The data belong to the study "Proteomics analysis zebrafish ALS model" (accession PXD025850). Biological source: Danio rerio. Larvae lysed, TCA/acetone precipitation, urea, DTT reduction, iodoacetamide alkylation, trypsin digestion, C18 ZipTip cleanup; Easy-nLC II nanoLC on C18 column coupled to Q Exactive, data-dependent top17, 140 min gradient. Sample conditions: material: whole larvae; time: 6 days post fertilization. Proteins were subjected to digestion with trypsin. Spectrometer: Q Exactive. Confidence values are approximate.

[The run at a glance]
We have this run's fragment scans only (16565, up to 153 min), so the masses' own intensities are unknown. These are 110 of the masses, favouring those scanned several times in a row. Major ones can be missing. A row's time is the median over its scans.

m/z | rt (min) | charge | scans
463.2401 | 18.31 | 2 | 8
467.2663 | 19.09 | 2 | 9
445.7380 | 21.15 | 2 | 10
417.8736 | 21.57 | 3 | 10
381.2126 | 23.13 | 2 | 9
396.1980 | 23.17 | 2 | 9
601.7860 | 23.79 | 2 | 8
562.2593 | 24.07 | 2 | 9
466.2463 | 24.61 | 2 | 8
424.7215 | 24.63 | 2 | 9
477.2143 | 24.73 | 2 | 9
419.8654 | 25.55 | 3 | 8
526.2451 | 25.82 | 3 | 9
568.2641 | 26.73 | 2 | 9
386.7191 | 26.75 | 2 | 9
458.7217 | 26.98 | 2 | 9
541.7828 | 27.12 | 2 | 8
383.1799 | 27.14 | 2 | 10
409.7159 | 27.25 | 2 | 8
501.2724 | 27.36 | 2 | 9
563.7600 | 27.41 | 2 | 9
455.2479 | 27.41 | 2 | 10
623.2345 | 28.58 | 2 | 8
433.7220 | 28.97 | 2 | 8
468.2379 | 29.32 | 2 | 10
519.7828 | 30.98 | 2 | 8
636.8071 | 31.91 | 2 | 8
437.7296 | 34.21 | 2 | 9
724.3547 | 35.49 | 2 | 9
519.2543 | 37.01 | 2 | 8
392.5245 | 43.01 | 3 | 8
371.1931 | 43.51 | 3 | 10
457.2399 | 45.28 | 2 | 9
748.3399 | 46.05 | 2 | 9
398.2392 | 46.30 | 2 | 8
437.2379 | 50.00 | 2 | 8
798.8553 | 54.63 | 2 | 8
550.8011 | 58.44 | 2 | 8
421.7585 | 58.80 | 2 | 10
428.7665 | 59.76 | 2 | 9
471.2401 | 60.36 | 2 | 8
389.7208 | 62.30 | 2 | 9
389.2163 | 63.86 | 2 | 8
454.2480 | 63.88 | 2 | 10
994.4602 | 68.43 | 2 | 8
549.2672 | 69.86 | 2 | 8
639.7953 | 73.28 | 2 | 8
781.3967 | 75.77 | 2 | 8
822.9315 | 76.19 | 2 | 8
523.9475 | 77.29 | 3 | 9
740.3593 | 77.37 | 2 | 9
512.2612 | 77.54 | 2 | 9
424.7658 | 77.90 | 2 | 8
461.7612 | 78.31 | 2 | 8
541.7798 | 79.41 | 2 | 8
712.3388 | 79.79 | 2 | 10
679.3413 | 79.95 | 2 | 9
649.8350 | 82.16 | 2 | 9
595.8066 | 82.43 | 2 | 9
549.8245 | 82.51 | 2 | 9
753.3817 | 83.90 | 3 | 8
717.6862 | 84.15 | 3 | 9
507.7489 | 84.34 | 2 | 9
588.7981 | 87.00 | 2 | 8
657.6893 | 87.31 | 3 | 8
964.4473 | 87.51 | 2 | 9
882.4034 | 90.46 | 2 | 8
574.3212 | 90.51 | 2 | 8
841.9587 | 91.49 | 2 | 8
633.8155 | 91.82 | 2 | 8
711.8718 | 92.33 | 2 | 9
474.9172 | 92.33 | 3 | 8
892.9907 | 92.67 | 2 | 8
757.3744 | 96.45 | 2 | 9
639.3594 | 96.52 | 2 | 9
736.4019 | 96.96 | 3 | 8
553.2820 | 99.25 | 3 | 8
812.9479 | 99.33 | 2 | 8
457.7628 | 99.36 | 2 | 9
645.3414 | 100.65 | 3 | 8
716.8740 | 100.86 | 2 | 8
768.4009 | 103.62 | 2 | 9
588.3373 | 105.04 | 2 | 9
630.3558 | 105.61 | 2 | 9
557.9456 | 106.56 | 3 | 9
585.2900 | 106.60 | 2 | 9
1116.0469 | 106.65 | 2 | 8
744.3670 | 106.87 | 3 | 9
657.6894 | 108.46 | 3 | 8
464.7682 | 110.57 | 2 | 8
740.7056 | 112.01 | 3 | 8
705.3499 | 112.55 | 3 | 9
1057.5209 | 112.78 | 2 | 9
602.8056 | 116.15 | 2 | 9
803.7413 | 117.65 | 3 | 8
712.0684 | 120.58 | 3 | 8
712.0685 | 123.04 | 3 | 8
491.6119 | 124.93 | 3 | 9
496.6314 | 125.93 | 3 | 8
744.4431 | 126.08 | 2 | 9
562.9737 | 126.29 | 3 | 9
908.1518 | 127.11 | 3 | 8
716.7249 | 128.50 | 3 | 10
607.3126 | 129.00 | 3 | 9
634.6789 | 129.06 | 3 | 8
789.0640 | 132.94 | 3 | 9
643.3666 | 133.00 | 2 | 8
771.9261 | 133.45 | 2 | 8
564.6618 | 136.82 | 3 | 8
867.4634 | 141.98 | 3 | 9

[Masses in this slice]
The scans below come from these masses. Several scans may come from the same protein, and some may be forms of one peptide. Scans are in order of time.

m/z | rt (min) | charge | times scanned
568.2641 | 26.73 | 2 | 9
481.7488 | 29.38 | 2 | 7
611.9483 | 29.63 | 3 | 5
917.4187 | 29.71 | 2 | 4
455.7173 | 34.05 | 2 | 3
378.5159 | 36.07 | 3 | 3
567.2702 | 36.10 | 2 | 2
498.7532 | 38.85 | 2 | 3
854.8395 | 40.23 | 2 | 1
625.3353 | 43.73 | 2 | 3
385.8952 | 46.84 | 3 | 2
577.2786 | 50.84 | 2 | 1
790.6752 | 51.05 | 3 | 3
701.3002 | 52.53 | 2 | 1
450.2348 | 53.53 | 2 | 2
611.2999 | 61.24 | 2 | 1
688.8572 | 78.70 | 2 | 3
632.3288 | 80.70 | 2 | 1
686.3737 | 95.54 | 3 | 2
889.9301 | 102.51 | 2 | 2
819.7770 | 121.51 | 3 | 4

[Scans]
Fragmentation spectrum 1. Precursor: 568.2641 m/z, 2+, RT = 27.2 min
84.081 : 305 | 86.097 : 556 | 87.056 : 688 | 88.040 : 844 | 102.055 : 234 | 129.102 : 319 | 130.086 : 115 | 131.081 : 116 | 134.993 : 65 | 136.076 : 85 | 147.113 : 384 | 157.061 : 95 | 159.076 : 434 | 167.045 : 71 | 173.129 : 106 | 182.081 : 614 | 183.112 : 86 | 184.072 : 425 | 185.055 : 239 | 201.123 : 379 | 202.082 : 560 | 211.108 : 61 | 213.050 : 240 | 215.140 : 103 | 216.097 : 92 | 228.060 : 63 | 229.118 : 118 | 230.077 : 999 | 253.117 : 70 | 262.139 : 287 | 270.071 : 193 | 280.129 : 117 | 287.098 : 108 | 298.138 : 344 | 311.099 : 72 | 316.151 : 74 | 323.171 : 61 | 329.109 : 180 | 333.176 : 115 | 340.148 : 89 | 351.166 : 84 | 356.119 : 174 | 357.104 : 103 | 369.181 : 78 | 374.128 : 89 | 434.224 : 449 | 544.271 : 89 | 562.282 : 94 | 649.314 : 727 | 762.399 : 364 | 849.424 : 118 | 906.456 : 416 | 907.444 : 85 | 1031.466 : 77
Top candidate: NDGSLSQTADK
Estimated probability: 0.99
Protein: Fascin (fscn1a, Q08C47)
Assignments: 230.077 (b2); 88.040 (imm(D)); 649.314 (y6); 87.056 (a1); 202.082 (a2); 86.097 (imm(L/I)); 434.224 (y4); 906.456 (y9); 147.113 (y1); 201.123 (int. SL); 762.399 (y7); 129.102 (y1-H2O); 84.081 (imm(K-NH3)); 262.139 (y2); 213.050 (b2-NH3); 270.071 (b3-NH3); 356.119 (b4-H2O); 849.424 (y8); 333.176 (y3); 130.086 (y1-NH3); 287.098 (b3); 173.129 (int. SL-CO); 357.104 (b4-NH3); 562.282 (y5); 216.097 (int. SQ); 374.128 (b4); 544.271 (y5-H2O); 183.112 (int. SL-H2O); 316.151 (y3-NH3)

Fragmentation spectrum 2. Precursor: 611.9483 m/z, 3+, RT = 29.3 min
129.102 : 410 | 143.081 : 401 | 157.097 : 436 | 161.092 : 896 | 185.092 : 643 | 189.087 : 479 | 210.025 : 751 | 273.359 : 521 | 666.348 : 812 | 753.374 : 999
Top candidate: TSSTSSSAPSSTSTSTTTR
Estimated probability: 0.60
Not ruled out: another sequence or form (0.40)
Protein: Keratin 91 (krt91, Q6DHB6) (or a close relative), if the peptide is right
Assignments: 753.374 (y7); 161.092 (a2); 666.348 (y6); 185.092 (int. PS); 189.087 (b2); 157.097 (int. PS-CO)

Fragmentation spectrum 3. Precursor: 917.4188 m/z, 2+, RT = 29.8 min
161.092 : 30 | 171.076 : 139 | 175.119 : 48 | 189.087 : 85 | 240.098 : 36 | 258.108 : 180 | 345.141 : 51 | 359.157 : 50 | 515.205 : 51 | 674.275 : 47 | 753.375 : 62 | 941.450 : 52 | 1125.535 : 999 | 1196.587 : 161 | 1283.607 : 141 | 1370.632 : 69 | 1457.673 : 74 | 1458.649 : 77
Top candidate: TSSTSSSAPSSTSTSTTTR
Estimated probability: 0.99
Protein: Keratin 91 (krt91, Q6DHB6) (or a close relative)
Assignments: 1125.535 (y11); 258.108 (b3-H2O); 1196.587 (y12); 1283.607 (y13); 171.076 (b2-H2O); 189.087 (b2); 1457.673 (y15); 1370.632 (y14); 753.375 (y7); 941.450 (y9); 359.157 (b4-H2O); 175.119 (y1); 161.092 (a2)

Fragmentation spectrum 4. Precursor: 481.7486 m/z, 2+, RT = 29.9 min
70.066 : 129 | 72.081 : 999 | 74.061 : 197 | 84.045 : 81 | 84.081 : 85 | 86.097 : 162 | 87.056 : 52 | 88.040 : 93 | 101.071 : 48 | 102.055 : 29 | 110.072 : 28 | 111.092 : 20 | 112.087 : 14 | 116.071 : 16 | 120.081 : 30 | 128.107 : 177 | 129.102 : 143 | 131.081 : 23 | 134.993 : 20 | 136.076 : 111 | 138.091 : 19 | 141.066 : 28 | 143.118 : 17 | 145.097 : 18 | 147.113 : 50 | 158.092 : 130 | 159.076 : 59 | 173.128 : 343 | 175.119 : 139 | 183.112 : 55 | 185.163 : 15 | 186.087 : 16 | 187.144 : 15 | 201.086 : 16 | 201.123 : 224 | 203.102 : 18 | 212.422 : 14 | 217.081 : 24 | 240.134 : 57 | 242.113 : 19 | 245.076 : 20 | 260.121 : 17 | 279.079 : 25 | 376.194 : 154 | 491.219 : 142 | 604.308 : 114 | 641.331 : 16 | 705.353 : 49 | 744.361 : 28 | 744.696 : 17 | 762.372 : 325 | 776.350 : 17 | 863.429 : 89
Top candidate: VTGTLDSNR
Estimated probability: 0.99
Protein: Fascin (fscn1a, Q08C47)
Assignments: 72.081 (imm(V)); 173.128 (a2); 762.372 (y7); 201.123 (b2); 74.061 (imm(T)); 86.097 (imm(L/I)); 376.194 (y3); 491.219 (y4); 175.119 (y1); 158.092 (y1-NH3); 604.308 (y5); 88.040 (imm(D)); 863.429 (y8); 159.076 (int. TG); 240.134 (b3-H2O); 183.112 (b2-H2O); 87.056 (imm(N)); 705.353 (y6); 141.066 (int. TG-H2O); 744.361 (y7-H2O); 131.081 (int. TG-CO); 242.113 (int. TGT-H2O); 260.121 (int. TGT); 112.087 (imm(R-NH3))

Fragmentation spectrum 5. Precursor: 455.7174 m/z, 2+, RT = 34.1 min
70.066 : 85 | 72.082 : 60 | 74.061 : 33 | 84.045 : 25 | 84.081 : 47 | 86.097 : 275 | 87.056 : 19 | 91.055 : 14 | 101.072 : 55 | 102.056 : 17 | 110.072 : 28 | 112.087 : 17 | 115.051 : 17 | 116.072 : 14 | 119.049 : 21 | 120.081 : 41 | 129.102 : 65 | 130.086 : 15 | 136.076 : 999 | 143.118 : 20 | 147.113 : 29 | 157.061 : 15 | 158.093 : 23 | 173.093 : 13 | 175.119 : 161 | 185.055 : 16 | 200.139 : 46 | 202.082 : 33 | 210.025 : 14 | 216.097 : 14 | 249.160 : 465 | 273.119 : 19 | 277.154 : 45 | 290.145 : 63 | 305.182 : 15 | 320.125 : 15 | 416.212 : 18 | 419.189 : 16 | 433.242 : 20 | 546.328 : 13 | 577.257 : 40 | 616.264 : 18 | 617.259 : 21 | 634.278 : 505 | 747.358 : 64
Top candidate: YLGGTEDR
Estimated probability: 0.99
Protein: Fascin (fscn1a, Q08C47)
Assignments: 136.076 (imm(Y)); 634.278 (y6); 249.160 (a2); 86.097 (imm(L/I)); 175.119 (y1); 747.358 (y7); 290.145 (y2); 277.154 (b2); 577.257 (y5); 74.061 (imm(T)); 84.045 (imm(E-H2O)); 158.093 (y1-NH3); 273.119 (y2-NH3); 87.056 (int. GG-CO); 616.264 (y6-H2O); 102.056 (imm(E)); 112.087 (imm(R-NH3)); 115.051 (int. GG); 419.189 (y3); 216.097 (int. GGT)

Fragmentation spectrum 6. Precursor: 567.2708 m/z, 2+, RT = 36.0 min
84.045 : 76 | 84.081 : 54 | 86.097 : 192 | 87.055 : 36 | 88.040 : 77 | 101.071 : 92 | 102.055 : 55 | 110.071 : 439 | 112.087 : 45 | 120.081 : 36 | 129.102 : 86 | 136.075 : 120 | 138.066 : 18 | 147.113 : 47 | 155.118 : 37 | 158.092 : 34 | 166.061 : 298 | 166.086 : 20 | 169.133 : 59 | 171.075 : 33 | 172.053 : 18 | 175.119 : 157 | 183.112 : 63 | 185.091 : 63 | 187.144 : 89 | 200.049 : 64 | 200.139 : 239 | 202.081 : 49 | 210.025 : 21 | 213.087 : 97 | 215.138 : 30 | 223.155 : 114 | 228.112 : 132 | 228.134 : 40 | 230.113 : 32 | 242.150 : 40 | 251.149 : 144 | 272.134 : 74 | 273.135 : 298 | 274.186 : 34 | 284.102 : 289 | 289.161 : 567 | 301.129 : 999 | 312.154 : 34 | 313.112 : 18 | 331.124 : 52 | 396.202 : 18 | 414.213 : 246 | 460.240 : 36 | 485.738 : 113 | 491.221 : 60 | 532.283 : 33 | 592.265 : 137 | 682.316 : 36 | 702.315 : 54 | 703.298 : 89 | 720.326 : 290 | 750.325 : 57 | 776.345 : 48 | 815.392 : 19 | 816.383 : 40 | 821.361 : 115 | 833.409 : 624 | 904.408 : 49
Top candidate: YHLQTSDNR
Estimated probability: 0.99
Protein: Fascin (fscn1a, Q08C47)
Assignments: 301.129 (b2); 833.409 (y7); 289.161 (y2); 110.071 (imm(H)); 273.135 (a2); 720.326 (y6); 414.213 (b3); 86.097 (imm(L/I)); 175.119 (y1); 251.149 (int. HL); 592.265 (y5); 136.075 (imm(Y)); 223.155 (int. HL-CO); 485.738 (y8++); 101.071 (imm(Q)); 703.298 (y6-NH3); 88.040 (imm(D)); 84.045 (imm(Q-NH3)); 272.134 (y2-NH3); 491.221 (y4); 702.315 (y6-H2O); 112.087 (imm(R-NH3)); 242.150 (int. LQ); 816.383 (y7-NH3); 87.055 (imm(N)); 158.092 (y1-NH3); 230.113 (int. QT); 815.392 (y7-H2O); 396.202 (b3-H2O)

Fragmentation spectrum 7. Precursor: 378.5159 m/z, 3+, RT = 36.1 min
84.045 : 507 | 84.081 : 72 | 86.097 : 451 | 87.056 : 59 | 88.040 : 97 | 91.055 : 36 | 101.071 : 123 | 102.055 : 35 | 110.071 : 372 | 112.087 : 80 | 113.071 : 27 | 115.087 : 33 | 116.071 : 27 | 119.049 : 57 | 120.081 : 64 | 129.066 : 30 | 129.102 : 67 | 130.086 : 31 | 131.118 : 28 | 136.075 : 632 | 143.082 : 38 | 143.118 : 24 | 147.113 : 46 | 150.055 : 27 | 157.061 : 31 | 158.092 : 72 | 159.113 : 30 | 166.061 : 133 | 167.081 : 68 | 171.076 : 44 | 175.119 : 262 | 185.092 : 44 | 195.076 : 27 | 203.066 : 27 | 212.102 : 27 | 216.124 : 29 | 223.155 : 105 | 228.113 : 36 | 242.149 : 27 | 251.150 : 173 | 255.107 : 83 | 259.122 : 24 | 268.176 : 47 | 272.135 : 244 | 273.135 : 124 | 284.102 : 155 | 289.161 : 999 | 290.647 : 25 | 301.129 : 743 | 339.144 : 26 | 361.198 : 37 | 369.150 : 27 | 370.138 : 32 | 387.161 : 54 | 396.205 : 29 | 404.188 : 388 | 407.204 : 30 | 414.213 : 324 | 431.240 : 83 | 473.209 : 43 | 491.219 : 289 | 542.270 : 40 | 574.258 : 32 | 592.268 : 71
The same neutral mass as scan 6, in a different charge state and at about the same time. The peaks in common include scan 6's b2, b3, y1, y2, y4 and y5.
Top candidate: YHLQTSDNR
Estimated probability: 0.99
Protein: Fascin (fscn1a, Q08C47)
Assignments: 289.161 (y2); 301.129 (b2); 136.075 (imm(Y)); 84.045 (imm(Q-NH3)); 86.097 (imm(L/I)); 404.188 (y3); 110.071 (imm(H)); 414.213 (b3); 491.219 (y4); 175.119 (y1); 272.135 (y2-NH3); 251.150 (int. HL); 273.135 (a2); 101.071 (imm(Q)); 223.155 (int. HL-CO); 88.040 (imm(D)); 112.087 (imm(R-NH3)); 158.092 (y1-NH3); 592.268 (y5); 87.056 (imm(N)); 387.161 (y3-NH3); 473.209 (y4-H2O); 542.270 (b4); 574.258 (y5-H2O); 396.205 (b3-H2O); 203.066 (int. SD); 242.149 (int. LQ)

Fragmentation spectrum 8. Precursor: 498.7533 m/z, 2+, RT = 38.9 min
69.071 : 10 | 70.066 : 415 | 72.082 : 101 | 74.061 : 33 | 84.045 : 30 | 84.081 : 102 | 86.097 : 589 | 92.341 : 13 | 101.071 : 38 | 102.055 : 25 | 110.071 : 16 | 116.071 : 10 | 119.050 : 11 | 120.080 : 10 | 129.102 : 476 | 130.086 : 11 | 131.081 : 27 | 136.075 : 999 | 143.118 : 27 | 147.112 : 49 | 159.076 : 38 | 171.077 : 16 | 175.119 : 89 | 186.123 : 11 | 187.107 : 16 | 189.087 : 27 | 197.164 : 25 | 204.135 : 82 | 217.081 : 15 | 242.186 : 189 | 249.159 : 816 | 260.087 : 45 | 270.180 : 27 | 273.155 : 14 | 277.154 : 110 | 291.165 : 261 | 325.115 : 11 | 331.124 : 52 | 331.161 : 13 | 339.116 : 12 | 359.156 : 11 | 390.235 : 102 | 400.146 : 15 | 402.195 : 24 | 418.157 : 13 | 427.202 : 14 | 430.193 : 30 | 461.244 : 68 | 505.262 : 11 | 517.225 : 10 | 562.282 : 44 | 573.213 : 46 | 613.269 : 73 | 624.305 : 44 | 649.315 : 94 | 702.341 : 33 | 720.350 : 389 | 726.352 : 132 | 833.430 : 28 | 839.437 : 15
Top candidate: YLASDKDGK
Estimated probability: 0.99
Protein: a variant or close relative of Fascin (fscn1a, Q08C47)
Assignments: 136.075 (imm(Y)); 249.159 (a2); 86.097 (imm(L/I)); 129.102 (y1-H2O); 720.350 (y7); 277.154 (b2); 84.081 (imm(K-NH3)); 649.315 (y6); 204.135 (y2); 147.112 (y1); 562.282 (y5); 159.076 (int. AS); 702.341 (y7-H2O); 833.430 (y8); 131.081 (int. AS-CO); 402.195 (int. ASDK); 187.107 (y2-NH3); 331.161 (b6-NH3++); 130.086 (y1-NH3); 186.123 (y2-H2O); 359.156 (int. DKD)

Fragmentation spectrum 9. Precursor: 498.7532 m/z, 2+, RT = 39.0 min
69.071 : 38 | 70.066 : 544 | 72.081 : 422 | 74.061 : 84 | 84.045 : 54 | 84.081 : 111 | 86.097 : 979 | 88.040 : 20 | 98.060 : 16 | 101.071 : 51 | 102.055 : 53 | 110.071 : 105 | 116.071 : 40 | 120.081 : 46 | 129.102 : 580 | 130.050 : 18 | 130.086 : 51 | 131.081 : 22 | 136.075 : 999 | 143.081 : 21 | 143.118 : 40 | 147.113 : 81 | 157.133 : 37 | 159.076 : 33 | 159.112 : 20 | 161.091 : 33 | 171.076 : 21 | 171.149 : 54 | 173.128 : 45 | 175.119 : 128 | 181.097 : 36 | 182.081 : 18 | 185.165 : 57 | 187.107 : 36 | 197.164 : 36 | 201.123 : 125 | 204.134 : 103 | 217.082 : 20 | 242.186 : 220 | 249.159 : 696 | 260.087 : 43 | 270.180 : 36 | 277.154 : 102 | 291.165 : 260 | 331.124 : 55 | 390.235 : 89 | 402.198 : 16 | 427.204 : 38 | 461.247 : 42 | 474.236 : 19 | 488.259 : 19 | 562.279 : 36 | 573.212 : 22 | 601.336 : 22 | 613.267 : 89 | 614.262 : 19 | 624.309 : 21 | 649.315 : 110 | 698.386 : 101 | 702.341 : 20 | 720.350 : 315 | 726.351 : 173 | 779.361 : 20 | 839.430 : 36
Same precursor as scan 8 and at about the same time. Shared peaks include that scan's b2, y1, y2, y5, y6 and y7.
Top candidate: YLASDKDGK
Estimated probability: 0.98
Protein: a variant or close relative of Fascin (fscn1a, Q08C47)
Assignments: 136.075 (imm(Y)); 86.097 (imm(L/I)); 249.159 (a2); 129.102 (y1-H2O); 720.350 (y7); 84.081 (imm(K-NH3)); 649.315 (y6); 204.134 (y2); 277.154 (b2); 147.113 (y1); 130.086 (y1-NH3); 562.279 (y5); 187.107 (y2-NH3); 159.076 (int. AS); 131.081 (int. AS-CO); 702.341 (y7-H2O); 88.040 (imm(D)); 402.198 (int. ASDK)

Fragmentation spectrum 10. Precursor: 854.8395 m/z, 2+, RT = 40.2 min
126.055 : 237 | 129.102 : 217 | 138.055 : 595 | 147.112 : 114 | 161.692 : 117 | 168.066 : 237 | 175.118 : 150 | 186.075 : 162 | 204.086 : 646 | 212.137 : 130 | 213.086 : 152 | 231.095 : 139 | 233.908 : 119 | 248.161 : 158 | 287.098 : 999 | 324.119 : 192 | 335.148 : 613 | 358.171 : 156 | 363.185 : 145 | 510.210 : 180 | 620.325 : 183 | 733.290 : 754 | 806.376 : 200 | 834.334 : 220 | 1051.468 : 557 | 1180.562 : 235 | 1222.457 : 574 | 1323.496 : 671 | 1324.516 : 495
Top candidate: DGNVTGDSETPGEDC[Carbamidomethyl]R
Estimated probability: 0.90
Protein: Fascin (fscn1a, Q08C47)
Assignments: 287.098 (b3); 733.290 (y6); 1323.496 (y12); 335.148 (y2); 1222.457 (y11); 834.334 (y7); 213.086 (int. ET-H2O); 175.118 (y1); 231.095 (int. ET)

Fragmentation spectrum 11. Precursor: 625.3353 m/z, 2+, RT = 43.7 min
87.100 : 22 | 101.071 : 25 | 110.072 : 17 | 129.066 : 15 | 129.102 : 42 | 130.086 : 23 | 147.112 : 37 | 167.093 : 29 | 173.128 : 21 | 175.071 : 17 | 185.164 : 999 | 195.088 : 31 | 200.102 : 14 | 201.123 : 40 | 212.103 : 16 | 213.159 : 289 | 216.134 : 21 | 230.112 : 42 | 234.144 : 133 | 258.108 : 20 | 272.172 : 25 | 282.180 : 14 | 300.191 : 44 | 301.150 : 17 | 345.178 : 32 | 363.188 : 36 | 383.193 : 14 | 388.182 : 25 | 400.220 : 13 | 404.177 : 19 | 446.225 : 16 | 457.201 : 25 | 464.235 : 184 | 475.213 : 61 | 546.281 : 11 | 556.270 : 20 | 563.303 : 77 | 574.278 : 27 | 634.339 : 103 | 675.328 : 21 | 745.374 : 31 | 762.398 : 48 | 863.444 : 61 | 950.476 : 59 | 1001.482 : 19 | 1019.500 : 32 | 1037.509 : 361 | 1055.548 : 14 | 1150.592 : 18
Top candidate: VISSTQAVTESK
Estimated probability: 0.99
Protein: Keratin 91 (krt91, Q6DHB6) (or a close relative)
Assignments: 185.164 (a2); 1037.509 (y10); 213.159 (b2); 464.235 (y4); 234.144 (y2); 634.339 (y6); 563.303 (y5); 863.444 (y8); 950.476 (y9); 762.398 (y7); 300.191 (b3); 230.112 (int. TQ); 129.102 (y1-H2O); 201.123 (int. IS); 147.112 (y1); 363.188 (y3); 345.178 (y3-H2O); 1019.500 (y10-H2O); 745.374 (y7-NH3); 101.071 (imm(Q)); 388.182 (int. STQA); 130.086 (y1-NH3); 216.134 (y2-H2O); 173.128 (int. IS-CO); 404.177 (int. SSTQ); 1150.592 (y11); 301.150 (int. TQA); 175.071 (int. SS); 446.225 (y4-H2O); 212.103 (int. TQ-H2O); 282.180 (b3-H2O); 200.102 (int. QA); 400.220 (int. TQAV); 546.281 (y5-NH3)

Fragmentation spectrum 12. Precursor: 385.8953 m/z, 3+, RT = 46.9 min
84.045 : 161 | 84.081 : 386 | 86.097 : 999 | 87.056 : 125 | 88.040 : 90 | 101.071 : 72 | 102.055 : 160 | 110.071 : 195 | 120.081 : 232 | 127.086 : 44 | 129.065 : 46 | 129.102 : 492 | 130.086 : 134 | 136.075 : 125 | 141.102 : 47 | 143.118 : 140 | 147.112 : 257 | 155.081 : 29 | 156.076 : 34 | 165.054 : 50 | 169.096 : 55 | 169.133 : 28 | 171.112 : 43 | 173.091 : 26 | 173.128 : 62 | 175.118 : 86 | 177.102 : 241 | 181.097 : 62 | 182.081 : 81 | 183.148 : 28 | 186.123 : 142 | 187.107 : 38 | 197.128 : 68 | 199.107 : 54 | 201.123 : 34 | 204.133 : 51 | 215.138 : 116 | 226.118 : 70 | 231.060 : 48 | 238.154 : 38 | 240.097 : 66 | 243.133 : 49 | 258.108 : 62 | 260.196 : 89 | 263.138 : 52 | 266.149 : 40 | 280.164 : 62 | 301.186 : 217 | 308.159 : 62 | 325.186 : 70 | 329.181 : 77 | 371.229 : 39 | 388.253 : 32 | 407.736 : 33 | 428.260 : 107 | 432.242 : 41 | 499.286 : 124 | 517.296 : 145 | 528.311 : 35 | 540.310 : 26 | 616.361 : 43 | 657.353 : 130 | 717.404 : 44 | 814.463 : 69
Top candidate: NVKPTVEQLK
Estimated probability: 0.99
Protein: Fibrinogen beta chain (fgb, Q6NYE1)
Assignments: 86.097 (imm(L/I)); 129.102 (y1-H2O); 84.081 (imm(K-NH3)); 147.112 (y1); 84.045 (imm(E-H2O)); 102.055 (imm(E)); 517.296 (y4); 186.123 (a2); 130.086 (y1-NH3); 87.056 (a1); 499.286 (y4-H2O); 260.196 (y2); 101.071 (imm(Q)); 325.186 (b3-NH3); 814.463 (y7); 717.404 (y6); 616.361 (y5); 371.229 (y3-NH3); 407.736 (y7++); 388.253 (y3); 540.310 (b5)

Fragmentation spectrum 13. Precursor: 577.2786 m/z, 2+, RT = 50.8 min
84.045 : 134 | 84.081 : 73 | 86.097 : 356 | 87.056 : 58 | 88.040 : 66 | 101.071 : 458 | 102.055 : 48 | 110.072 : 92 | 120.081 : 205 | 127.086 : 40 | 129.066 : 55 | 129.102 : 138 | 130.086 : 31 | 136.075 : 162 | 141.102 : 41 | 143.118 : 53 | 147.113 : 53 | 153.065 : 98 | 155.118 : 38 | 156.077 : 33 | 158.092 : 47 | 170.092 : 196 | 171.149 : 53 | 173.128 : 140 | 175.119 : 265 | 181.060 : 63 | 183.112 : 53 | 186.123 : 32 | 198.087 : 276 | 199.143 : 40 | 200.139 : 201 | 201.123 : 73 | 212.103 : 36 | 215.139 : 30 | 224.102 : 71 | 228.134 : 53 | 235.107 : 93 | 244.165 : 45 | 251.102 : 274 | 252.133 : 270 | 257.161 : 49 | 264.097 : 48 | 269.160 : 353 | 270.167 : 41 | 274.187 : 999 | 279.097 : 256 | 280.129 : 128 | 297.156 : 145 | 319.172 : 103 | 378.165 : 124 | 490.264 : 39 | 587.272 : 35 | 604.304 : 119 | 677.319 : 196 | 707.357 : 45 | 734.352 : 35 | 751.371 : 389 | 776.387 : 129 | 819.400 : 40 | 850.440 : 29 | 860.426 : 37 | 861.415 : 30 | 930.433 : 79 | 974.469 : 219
Top candidate: DYVVVGSDSGR
Estimated probability: 0.99
Protein: Splicing factor 3B subunit 3 (sf3b3, Q1LVE8)
Assignments: 251.102 (a2); 175.119 (y1); 279.097 (b2); 677.319 (y7); 136.075 (imm(Y)); 776.387 (y8); 378.165 (b3); 319.172 (y3); 88.040 (a1); 158.092 (y1-NH3)

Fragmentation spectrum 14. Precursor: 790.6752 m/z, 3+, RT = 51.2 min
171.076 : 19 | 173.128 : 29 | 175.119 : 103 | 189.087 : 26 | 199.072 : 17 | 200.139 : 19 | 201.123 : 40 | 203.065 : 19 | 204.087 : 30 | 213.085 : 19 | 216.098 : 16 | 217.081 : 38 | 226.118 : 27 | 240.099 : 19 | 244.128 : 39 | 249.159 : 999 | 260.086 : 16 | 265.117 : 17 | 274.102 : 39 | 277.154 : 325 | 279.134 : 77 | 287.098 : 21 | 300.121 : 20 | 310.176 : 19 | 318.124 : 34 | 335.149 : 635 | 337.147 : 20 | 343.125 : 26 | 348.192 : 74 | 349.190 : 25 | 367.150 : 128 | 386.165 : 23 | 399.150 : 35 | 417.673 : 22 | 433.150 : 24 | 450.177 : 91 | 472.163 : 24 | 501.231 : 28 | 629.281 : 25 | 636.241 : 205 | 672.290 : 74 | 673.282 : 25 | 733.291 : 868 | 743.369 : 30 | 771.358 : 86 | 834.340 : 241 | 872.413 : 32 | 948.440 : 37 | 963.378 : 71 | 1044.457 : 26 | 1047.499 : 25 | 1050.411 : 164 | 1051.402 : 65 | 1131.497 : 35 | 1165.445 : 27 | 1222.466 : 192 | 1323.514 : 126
Compared with scan 10, this peptide measures about 661.34 Da heavier. Shared peaks include that scan's y1, y2, y6, y7, y11 and y12. Shifted by that mass: scan 10's b3 to 948.440 (b9 here).
Top candidate: YIAADKDGNVTGDSETPGEDC[Carbamidomethyl]R
Estimated probability: 0.99
Protein: Fascin (fscn1a, Q08C47)
Assignments: 249.159 (a2); 733.291 (y6); 335.149 (y2); 277.154 (b2); 834.340 (y7); 636.241 (y5); 1222.466 (y11); 1050.411 (y9); 367.150 (y6++); 1323.514 (y12); 175.119 (y1); 450.177 (y3); 348.192 (b3); 963.378 (y8); 201.123 (int. VT); 244.128 (int. DK); 274.102 (int. TGD); 217.081 (y3-NH3++); 948.440 (b9); 399.150 (int. PGED); 318.124 (y2-NH3); 173.128 (int. VT-CO); 1165.445 (y10); 1047.499 (b10); 433.150 (y3-NH3); 386.165 (int. DGNV); 417.673 (y7++); 287.098 (int. DGN); 203.065 (int. DS); 260.086 (int. GDS)

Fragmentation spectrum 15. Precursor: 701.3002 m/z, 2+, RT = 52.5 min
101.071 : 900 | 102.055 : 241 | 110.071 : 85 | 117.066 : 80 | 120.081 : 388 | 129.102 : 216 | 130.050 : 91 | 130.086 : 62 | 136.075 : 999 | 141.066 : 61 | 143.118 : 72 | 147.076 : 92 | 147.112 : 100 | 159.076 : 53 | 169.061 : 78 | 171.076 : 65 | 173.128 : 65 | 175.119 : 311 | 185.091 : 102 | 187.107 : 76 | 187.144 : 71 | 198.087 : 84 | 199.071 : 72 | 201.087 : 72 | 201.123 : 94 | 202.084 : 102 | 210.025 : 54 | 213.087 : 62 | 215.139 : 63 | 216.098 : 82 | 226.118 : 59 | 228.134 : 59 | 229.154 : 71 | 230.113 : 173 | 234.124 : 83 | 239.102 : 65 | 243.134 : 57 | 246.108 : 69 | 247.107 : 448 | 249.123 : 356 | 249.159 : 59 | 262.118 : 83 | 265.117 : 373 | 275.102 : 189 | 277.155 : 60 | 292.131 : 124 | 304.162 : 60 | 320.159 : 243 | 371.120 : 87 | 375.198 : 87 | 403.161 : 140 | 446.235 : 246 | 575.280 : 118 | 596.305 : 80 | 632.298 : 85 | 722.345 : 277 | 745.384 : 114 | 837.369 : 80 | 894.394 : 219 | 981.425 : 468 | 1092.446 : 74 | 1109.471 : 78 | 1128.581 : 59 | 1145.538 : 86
Top candidate: EYQSGDFEAAER
Estimated probability: 0.99
Protein: UDP-N-acetylglucosamine--peptide N-acetylglucosaminyltransferase 110 kDa subunit (ogt.1, Q5GA13)
Assignments: 136.075 (imm(Y)); 101.071 (imm(Q)); 981.425 (y9); 120.081 (imm(F)); 265.117 (a2); 175.119 (y1); 722.345 (y6); 446.235 (y4); 102.055 (a1); 894.394 (y8); 275.102 (b2-H2O); 403.161 (b3-H2O); 292.131 (int. YQ); 575.280 (y5); 375.198 (y3); 198.087 (int. QS-H2O); 216.098 (int. QS); 837.369 (y7); 201.087 (int. EA); 304.162 (y2)

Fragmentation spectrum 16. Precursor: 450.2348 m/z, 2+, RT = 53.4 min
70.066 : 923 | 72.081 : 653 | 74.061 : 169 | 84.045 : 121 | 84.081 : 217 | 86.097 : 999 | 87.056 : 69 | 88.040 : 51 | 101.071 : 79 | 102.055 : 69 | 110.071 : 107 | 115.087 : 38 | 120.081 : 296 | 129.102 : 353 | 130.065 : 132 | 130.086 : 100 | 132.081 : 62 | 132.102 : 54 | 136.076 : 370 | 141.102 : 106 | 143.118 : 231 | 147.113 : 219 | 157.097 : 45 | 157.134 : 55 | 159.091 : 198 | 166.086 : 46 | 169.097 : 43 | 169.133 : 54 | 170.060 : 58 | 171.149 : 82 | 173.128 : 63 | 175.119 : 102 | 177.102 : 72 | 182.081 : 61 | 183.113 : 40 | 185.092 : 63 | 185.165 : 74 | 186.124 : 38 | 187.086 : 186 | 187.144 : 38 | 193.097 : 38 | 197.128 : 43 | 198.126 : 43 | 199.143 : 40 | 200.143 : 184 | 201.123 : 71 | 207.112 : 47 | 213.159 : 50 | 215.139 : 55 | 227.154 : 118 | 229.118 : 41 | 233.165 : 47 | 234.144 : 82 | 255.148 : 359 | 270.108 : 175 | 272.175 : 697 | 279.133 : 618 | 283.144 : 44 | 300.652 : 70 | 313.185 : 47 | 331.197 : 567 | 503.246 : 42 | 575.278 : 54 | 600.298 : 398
Top candidate: WIPGDPSK
Estimated probability: 0.99
Protein: Fibrinogen beta chain (fgb, Q6NYE1)
Assignments: 86.097 (imm(L/I)); 70.066 (imm(P)); 272.175 (a2); 331.197 (y3); 600.298 (y6); 129.102 (y1-H2O); 147.113 (y1); 84.081 (imm(K-NH3)); 159.091 (imm(W)); 270.108 (int. PGD); 130.086 (y1-NH3); 234.144 (y2); 300.652 (y6++); 185.092 (int. PS); 88.040 (imm(D)); 313.185 (y3-H2O); 157.097 (int. PS-CO); 503.246 (y5)

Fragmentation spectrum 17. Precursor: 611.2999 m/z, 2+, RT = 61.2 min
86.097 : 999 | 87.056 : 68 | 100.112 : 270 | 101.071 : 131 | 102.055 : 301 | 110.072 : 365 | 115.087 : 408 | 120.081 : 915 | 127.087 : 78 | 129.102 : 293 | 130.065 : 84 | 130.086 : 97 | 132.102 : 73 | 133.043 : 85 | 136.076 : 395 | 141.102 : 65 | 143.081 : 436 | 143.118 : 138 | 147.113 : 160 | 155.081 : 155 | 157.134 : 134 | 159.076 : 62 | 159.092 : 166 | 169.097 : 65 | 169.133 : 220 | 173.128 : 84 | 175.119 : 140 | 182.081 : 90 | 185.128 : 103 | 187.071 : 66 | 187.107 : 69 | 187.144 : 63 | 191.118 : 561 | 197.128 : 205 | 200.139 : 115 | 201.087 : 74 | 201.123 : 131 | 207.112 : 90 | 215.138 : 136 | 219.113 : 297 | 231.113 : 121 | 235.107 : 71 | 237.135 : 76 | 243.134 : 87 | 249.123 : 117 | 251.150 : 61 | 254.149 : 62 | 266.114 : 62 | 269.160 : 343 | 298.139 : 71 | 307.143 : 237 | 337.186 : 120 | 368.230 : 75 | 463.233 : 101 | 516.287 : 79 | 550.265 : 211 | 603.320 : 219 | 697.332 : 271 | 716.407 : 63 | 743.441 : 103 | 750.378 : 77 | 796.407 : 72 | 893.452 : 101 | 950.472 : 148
Top candidate: AAEGPVFSGVC[Carbamidomethyl]K
Estimated probability: 0.99
Protein: Calcium-regulated heat-stable protein 1 (carhsp1, A0A8M1PFD0)
Assignments: 120.081 (imm(F)); 143.081 (b2); 115.087 (a2); 102.055 (imm(E)); 129.102 (y1-H2O); 697.332 (y6); 307.143 (y2); 550.265 (y5); 147.113 (y1); 950.472 (y9); 463.233 (y4); 893.452 (y8); 130.086 (y1-NH3); 133.043 (imm(C(cam))); 796.407 (y7); 254.149 (int. GPV)

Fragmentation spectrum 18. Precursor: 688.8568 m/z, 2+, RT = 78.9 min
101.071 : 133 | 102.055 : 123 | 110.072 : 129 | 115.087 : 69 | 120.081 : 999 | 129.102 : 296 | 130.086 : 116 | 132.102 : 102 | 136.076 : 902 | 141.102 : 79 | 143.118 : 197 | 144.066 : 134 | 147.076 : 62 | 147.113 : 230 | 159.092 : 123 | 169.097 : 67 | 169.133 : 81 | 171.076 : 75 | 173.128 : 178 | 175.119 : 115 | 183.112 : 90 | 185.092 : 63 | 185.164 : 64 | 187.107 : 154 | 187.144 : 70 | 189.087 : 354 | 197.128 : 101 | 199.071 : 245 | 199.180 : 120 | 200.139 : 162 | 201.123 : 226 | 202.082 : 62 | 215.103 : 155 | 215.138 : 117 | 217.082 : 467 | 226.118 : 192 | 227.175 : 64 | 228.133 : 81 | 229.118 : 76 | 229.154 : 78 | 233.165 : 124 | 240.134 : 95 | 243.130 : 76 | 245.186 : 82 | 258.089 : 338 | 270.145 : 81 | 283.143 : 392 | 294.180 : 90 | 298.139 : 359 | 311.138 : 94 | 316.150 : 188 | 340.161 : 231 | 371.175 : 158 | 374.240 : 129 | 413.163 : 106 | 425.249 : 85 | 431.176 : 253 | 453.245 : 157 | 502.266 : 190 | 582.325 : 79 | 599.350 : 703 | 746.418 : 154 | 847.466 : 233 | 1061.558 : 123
Top candidate: DTVDVTFPQNIK
Estimated probability: 0.99
Protein: Fibrinogen beta chain (fgb, Q6NYE1)
Assignments: 120.081 (imm(F)); 599.350 (y5); 217.082 (b2); 298.139 (b3-H2O); 189.087 (a2); 129.102 (y1-H2O); 431.176 (b4); 199.071 (b2-H2O); 847.466 (y7); 340.161 (int. PQN); 147.113 (y1); 201.123 (int. TV); 226.118 (int. PQ); 316.150 (b3); 173.128 (int. TV-CO); 200.139 (int. NI-CO); 453.245 (int. PQNI); 215.103 (int. VD); 187.107 (int. VD-CO); 746.418 (y6); 101.071 (imm(Q)); 374.240 (y3); 1061.558 (y9); 130.086 (y1-NH3); 413.163 (b4-H2O); 183.112 (int. TV-H2O); 228.133 (int. NI); 582.325 (y5-NH3)

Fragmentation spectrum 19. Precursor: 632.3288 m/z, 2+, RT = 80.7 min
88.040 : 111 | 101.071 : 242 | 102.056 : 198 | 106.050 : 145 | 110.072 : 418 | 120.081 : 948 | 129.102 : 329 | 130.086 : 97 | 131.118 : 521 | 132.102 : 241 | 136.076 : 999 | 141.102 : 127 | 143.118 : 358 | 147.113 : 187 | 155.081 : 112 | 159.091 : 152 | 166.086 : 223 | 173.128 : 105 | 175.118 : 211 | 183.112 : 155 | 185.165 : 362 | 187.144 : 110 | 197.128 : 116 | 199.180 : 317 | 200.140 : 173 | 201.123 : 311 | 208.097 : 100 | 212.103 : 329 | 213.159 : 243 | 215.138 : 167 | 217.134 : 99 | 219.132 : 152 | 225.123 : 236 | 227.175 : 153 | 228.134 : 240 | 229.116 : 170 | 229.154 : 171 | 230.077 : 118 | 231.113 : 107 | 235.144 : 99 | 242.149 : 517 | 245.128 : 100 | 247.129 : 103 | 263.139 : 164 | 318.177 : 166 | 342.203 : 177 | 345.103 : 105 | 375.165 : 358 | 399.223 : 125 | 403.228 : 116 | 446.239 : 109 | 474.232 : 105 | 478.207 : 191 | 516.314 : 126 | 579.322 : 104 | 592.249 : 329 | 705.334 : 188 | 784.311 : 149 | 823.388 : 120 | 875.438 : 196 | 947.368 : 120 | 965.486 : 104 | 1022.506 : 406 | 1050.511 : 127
Top candidate: IQFGLINC[Carbamidomethyl]GNK
Estimated probability: 0.99
Protein: Fascin (fscn1a, Q08C47)
Assignments: 120.081 (imm(F)); 242.149 (b2); 1022.506 (y9); 592.249 (y5); 129.102 (y1-H2O); 101.071 (imm(Q)); 225.123 (b2-NH3); 875.438 (y8); 478.207 (y4); 705.334 (y6); 147.113 (y1); 318.177 (y3); 446.239 (b4); 130.086 (y1-NH3)

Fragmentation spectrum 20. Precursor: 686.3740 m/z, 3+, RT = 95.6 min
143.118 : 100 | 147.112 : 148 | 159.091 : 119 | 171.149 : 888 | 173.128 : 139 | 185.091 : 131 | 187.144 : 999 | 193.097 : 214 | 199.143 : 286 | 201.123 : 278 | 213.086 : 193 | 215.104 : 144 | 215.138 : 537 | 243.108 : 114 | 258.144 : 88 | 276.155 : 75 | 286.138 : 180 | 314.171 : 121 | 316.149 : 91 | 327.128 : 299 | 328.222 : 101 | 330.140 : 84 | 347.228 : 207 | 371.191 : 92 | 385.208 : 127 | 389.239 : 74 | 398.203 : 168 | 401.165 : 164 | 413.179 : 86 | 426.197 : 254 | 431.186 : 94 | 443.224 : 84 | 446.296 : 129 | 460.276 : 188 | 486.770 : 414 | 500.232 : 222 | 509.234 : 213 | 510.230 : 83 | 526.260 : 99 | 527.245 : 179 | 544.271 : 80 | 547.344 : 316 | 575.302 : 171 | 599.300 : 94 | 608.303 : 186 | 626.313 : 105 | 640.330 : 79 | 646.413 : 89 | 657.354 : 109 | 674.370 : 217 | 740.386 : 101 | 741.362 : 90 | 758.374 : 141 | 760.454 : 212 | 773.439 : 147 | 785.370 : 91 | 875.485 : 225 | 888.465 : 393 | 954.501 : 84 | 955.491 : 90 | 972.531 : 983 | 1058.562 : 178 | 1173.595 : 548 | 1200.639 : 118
Top candidate: TILSNQTVDIPDNVTVSLK
Estimated probability: 0.99
Protein: Large ribosomal subunit protein uL6 (rpl9, Q5BKV9)
Assignments: 187.144 (a2); 972.531 (y9); 215.138 (b2); 486.770 (y9++); 547.344 (y5); 327.128 (int. PDN); 426.197 (int. PDNV); 875.485 (y8); 760.454 (y7); 347.228 (y3); 527.245 (int. PDNVT); 147.112 (y1); 446.296 (y4); 1200.639 (y11); 657.354 (b6); 626.313 (int. PDNVTV); 328.222 (b3); 740.386 (b7-H2O); 431.186 (int. SNQT); 316.149 (int. TVD); 646.413 (y6); 443.224 (int. LSNQ); 330.140 (int. SNQ); 640.330 (b6-NH3)
Looks chimeric with: VVDGLDVVDAIEK (2+, m/z 686.37): 199.143 (b2); 276.155 (y2); 314.171 (b3); 371.191 (b4); 389.239 (y3); 460.276 (y4); 575.302 (y5); 599.300 (b6); 674.370 (y6); 773.439 (y7); 888.465 (y8); 1173.595 (y11)

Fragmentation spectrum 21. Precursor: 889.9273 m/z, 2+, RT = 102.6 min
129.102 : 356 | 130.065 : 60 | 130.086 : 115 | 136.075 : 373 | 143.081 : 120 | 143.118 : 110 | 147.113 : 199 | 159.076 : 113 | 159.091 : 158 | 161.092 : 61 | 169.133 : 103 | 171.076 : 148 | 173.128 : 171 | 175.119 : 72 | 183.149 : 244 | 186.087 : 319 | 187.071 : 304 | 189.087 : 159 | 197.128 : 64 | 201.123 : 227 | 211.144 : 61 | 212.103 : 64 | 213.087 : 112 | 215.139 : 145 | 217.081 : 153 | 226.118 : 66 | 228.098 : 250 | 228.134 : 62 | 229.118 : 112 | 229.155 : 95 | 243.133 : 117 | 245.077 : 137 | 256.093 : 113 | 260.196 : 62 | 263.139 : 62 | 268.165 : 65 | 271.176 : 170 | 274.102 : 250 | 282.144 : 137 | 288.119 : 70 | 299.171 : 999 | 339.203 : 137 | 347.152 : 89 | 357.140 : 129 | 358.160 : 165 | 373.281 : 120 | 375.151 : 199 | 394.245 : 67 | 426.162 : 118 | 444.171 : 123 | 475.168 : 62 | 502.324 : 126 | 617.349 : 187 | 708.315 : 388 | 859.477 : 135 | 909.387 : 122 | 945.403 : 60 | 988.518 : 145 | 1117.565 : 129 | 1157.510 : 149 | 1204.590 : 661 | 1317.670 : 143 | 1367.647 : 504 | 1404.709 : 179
Top candidate: STGESISEEEIDELLK
Estimated probability: 0.99
Protein: Troponin C, skeletal muscle (tnnc2.2, Q9I8U8)
Assignments: 1204.590 (y10); 129.102 (y1-H2O); 228.098 (b3-H2O); 274.102 (int. GES); 147.113 (y1); 375.151 (b4); 617.349 (y5); 1404.709 (y12); 358.160 (int. EID); 189.087 (b2); 171.076 (b2-H2O); 988.518 (y8); 1317.670 (y11); 859.477 (y7); 357.140 (b4-H2O); 1117.565 (y9); 502.324 (y4); 444.171 (b5-H2O); 373.281 (y3); 130.086 (y1-NH3); 256.093 (int. GES-H2O); 288.119 (int. TGE); 475.168 (int. SEEE); 260.196 (y2); 161.092 (a2)
Looks chimeric with: QGLLPLTFSNPADYDK (2+, m/z 889.95): 186.087 (b2); 299.171 (b3); 708.315 (y6); 1157.510 (y10); 1367.647 (y12)

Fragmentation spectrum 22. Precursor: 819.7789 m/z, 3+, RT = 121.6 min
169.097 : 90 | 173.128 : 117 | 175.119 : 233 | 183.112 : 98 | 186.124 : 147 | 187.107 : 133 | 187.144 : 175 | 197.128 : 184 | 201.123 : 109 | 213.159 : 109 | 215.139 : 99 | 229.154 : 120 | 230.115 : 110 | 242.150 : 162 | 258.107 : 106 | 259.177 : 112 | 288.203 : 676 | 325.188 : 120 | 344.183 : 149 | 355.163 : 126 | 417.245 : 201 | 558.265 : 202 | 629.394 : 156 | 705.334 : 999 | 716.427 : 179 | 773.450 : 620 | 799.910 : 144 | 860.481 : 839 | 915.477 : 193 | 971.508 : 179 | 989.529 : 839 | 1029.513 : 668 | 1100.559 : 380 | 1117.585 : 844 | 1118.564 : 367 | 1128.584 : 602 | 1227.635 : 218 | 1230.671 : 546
Top candidate: SVYAHFPINVVIQESGSLVEIR
Estimated probability: 0.99
Protein: Large ribosomal subunit protein uL6 (rpl9, Q5BKV9)
Assignments: 705.334 (b6); 1117.585 (y10); 860.481 (y8); 989.529 (y9); 288.203 (y2); 1029.513 (b9); 773.450 (y7); 1128.584 (b10); 1230.671 (y11); 1100.559 (y10-NH3); 175.119 (y1); 1227.635 (b11); 558.265 (b5); 417.245 (y3); 915.477 (b8); 971.508 (b18++); 716.427 (y6); 242.150 (int. IQ); 629.394 (y5); 187.107 (b2); 325.188 (int. PIN); 173.128 (int. SL-CO); 230.115 (int. QE-CO); 213.159 (int. VI); 201.123 (int. SL); 258.107 (int. QE); 183.112 (int. SL-H2O); 169.097 (b2-H2O)

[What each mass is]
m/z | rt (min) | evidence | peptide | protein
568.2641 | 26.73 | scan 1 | NDGSLSQTADK | fscn1a
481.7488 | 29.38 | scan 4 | VTGTLDSNR | fscn1a
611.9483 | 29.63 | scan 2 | TSSTSSSAPSSTSTSTTTR (uncertain) | krt91 (or a close relative), if the peptide is right
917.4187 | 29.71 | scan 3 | TSSTSSSAPSSTSTSTTTR | krt91 (or a close relative)
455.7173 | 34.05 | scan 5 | YLGGTEDR | fscn1a
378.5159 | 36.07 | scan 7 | YHLQTSDNR | fscn1a
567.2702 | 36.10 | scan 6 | YHLQTSDNR | fscn1a
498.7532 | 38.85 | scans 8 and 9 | YLASDKDGK | a variant or close relative of fscn1a
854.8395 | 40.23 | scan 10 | DGNVTGDSETPGEDC[Carbamidomethyl]R | fscn1a
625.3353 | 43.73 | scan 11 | VISSTQAVTESK | krt91 (or a close relative)
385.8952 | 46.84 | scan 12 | NVKPTVEQLK | fgb
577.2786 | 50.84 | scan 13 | DYVVVGSDSGR | sf3b3
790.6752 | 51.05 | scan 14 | YIAADKDGNVTGDSETPGEDC[Carbamidomethyl]R | fscn1a
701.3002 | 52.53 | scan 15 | EYQSGDFEAAER | ogt.1
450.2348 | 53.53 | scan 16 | WIPGDPSK | fgb
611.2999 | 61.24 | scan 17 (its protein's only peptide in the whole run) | AAEGPVFSGVC[Carbamidomethyl]K | carhsp1 (rests on one peptide)
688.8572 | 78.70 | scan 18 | DTVDVTFPQNIK | fgb
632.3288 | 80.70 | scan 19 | IQFGLINC[Carbamidomethyl]GNK | fscn1a
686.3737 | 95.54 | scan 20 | TILSNQTVDIPDNVTVSLK | rpl9
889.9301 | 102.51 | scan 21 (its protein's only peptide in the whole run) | STGESISEEEIDELLK | tnnc2.2 (rests on one peptide)
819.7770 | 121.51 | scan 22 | SVYAHFPINVVIQESGSLVEIR | rpl9

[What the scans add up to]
- Scans 1, 4, 5, 6, 7, 8, 9, 10, 14 and 19: 8 peptides of Fascin (fscn1a, Q08C47) or of its close relatives.
- Scans 3 and 11: 2 peptides of Keratin 91 (krt91, Q6DHB6). These scans cover residues 423-441 and 455-466 of its 466 residues. Scan 2 may belong here too.
- Scans 12, 16 and 18: 3 peptides of Fibrinogen beta chain (fgb, Q6NYE1). These scans cover residues 117-126, 180-191 and 409-416 of its 485 residues.
- Scans 20 and 22: 2 peptides of Large ribosomal subunit protein uL6 (rpl9, Q5BKV9). These scans cover residues 3-21 and 94-115 of its 192 residues.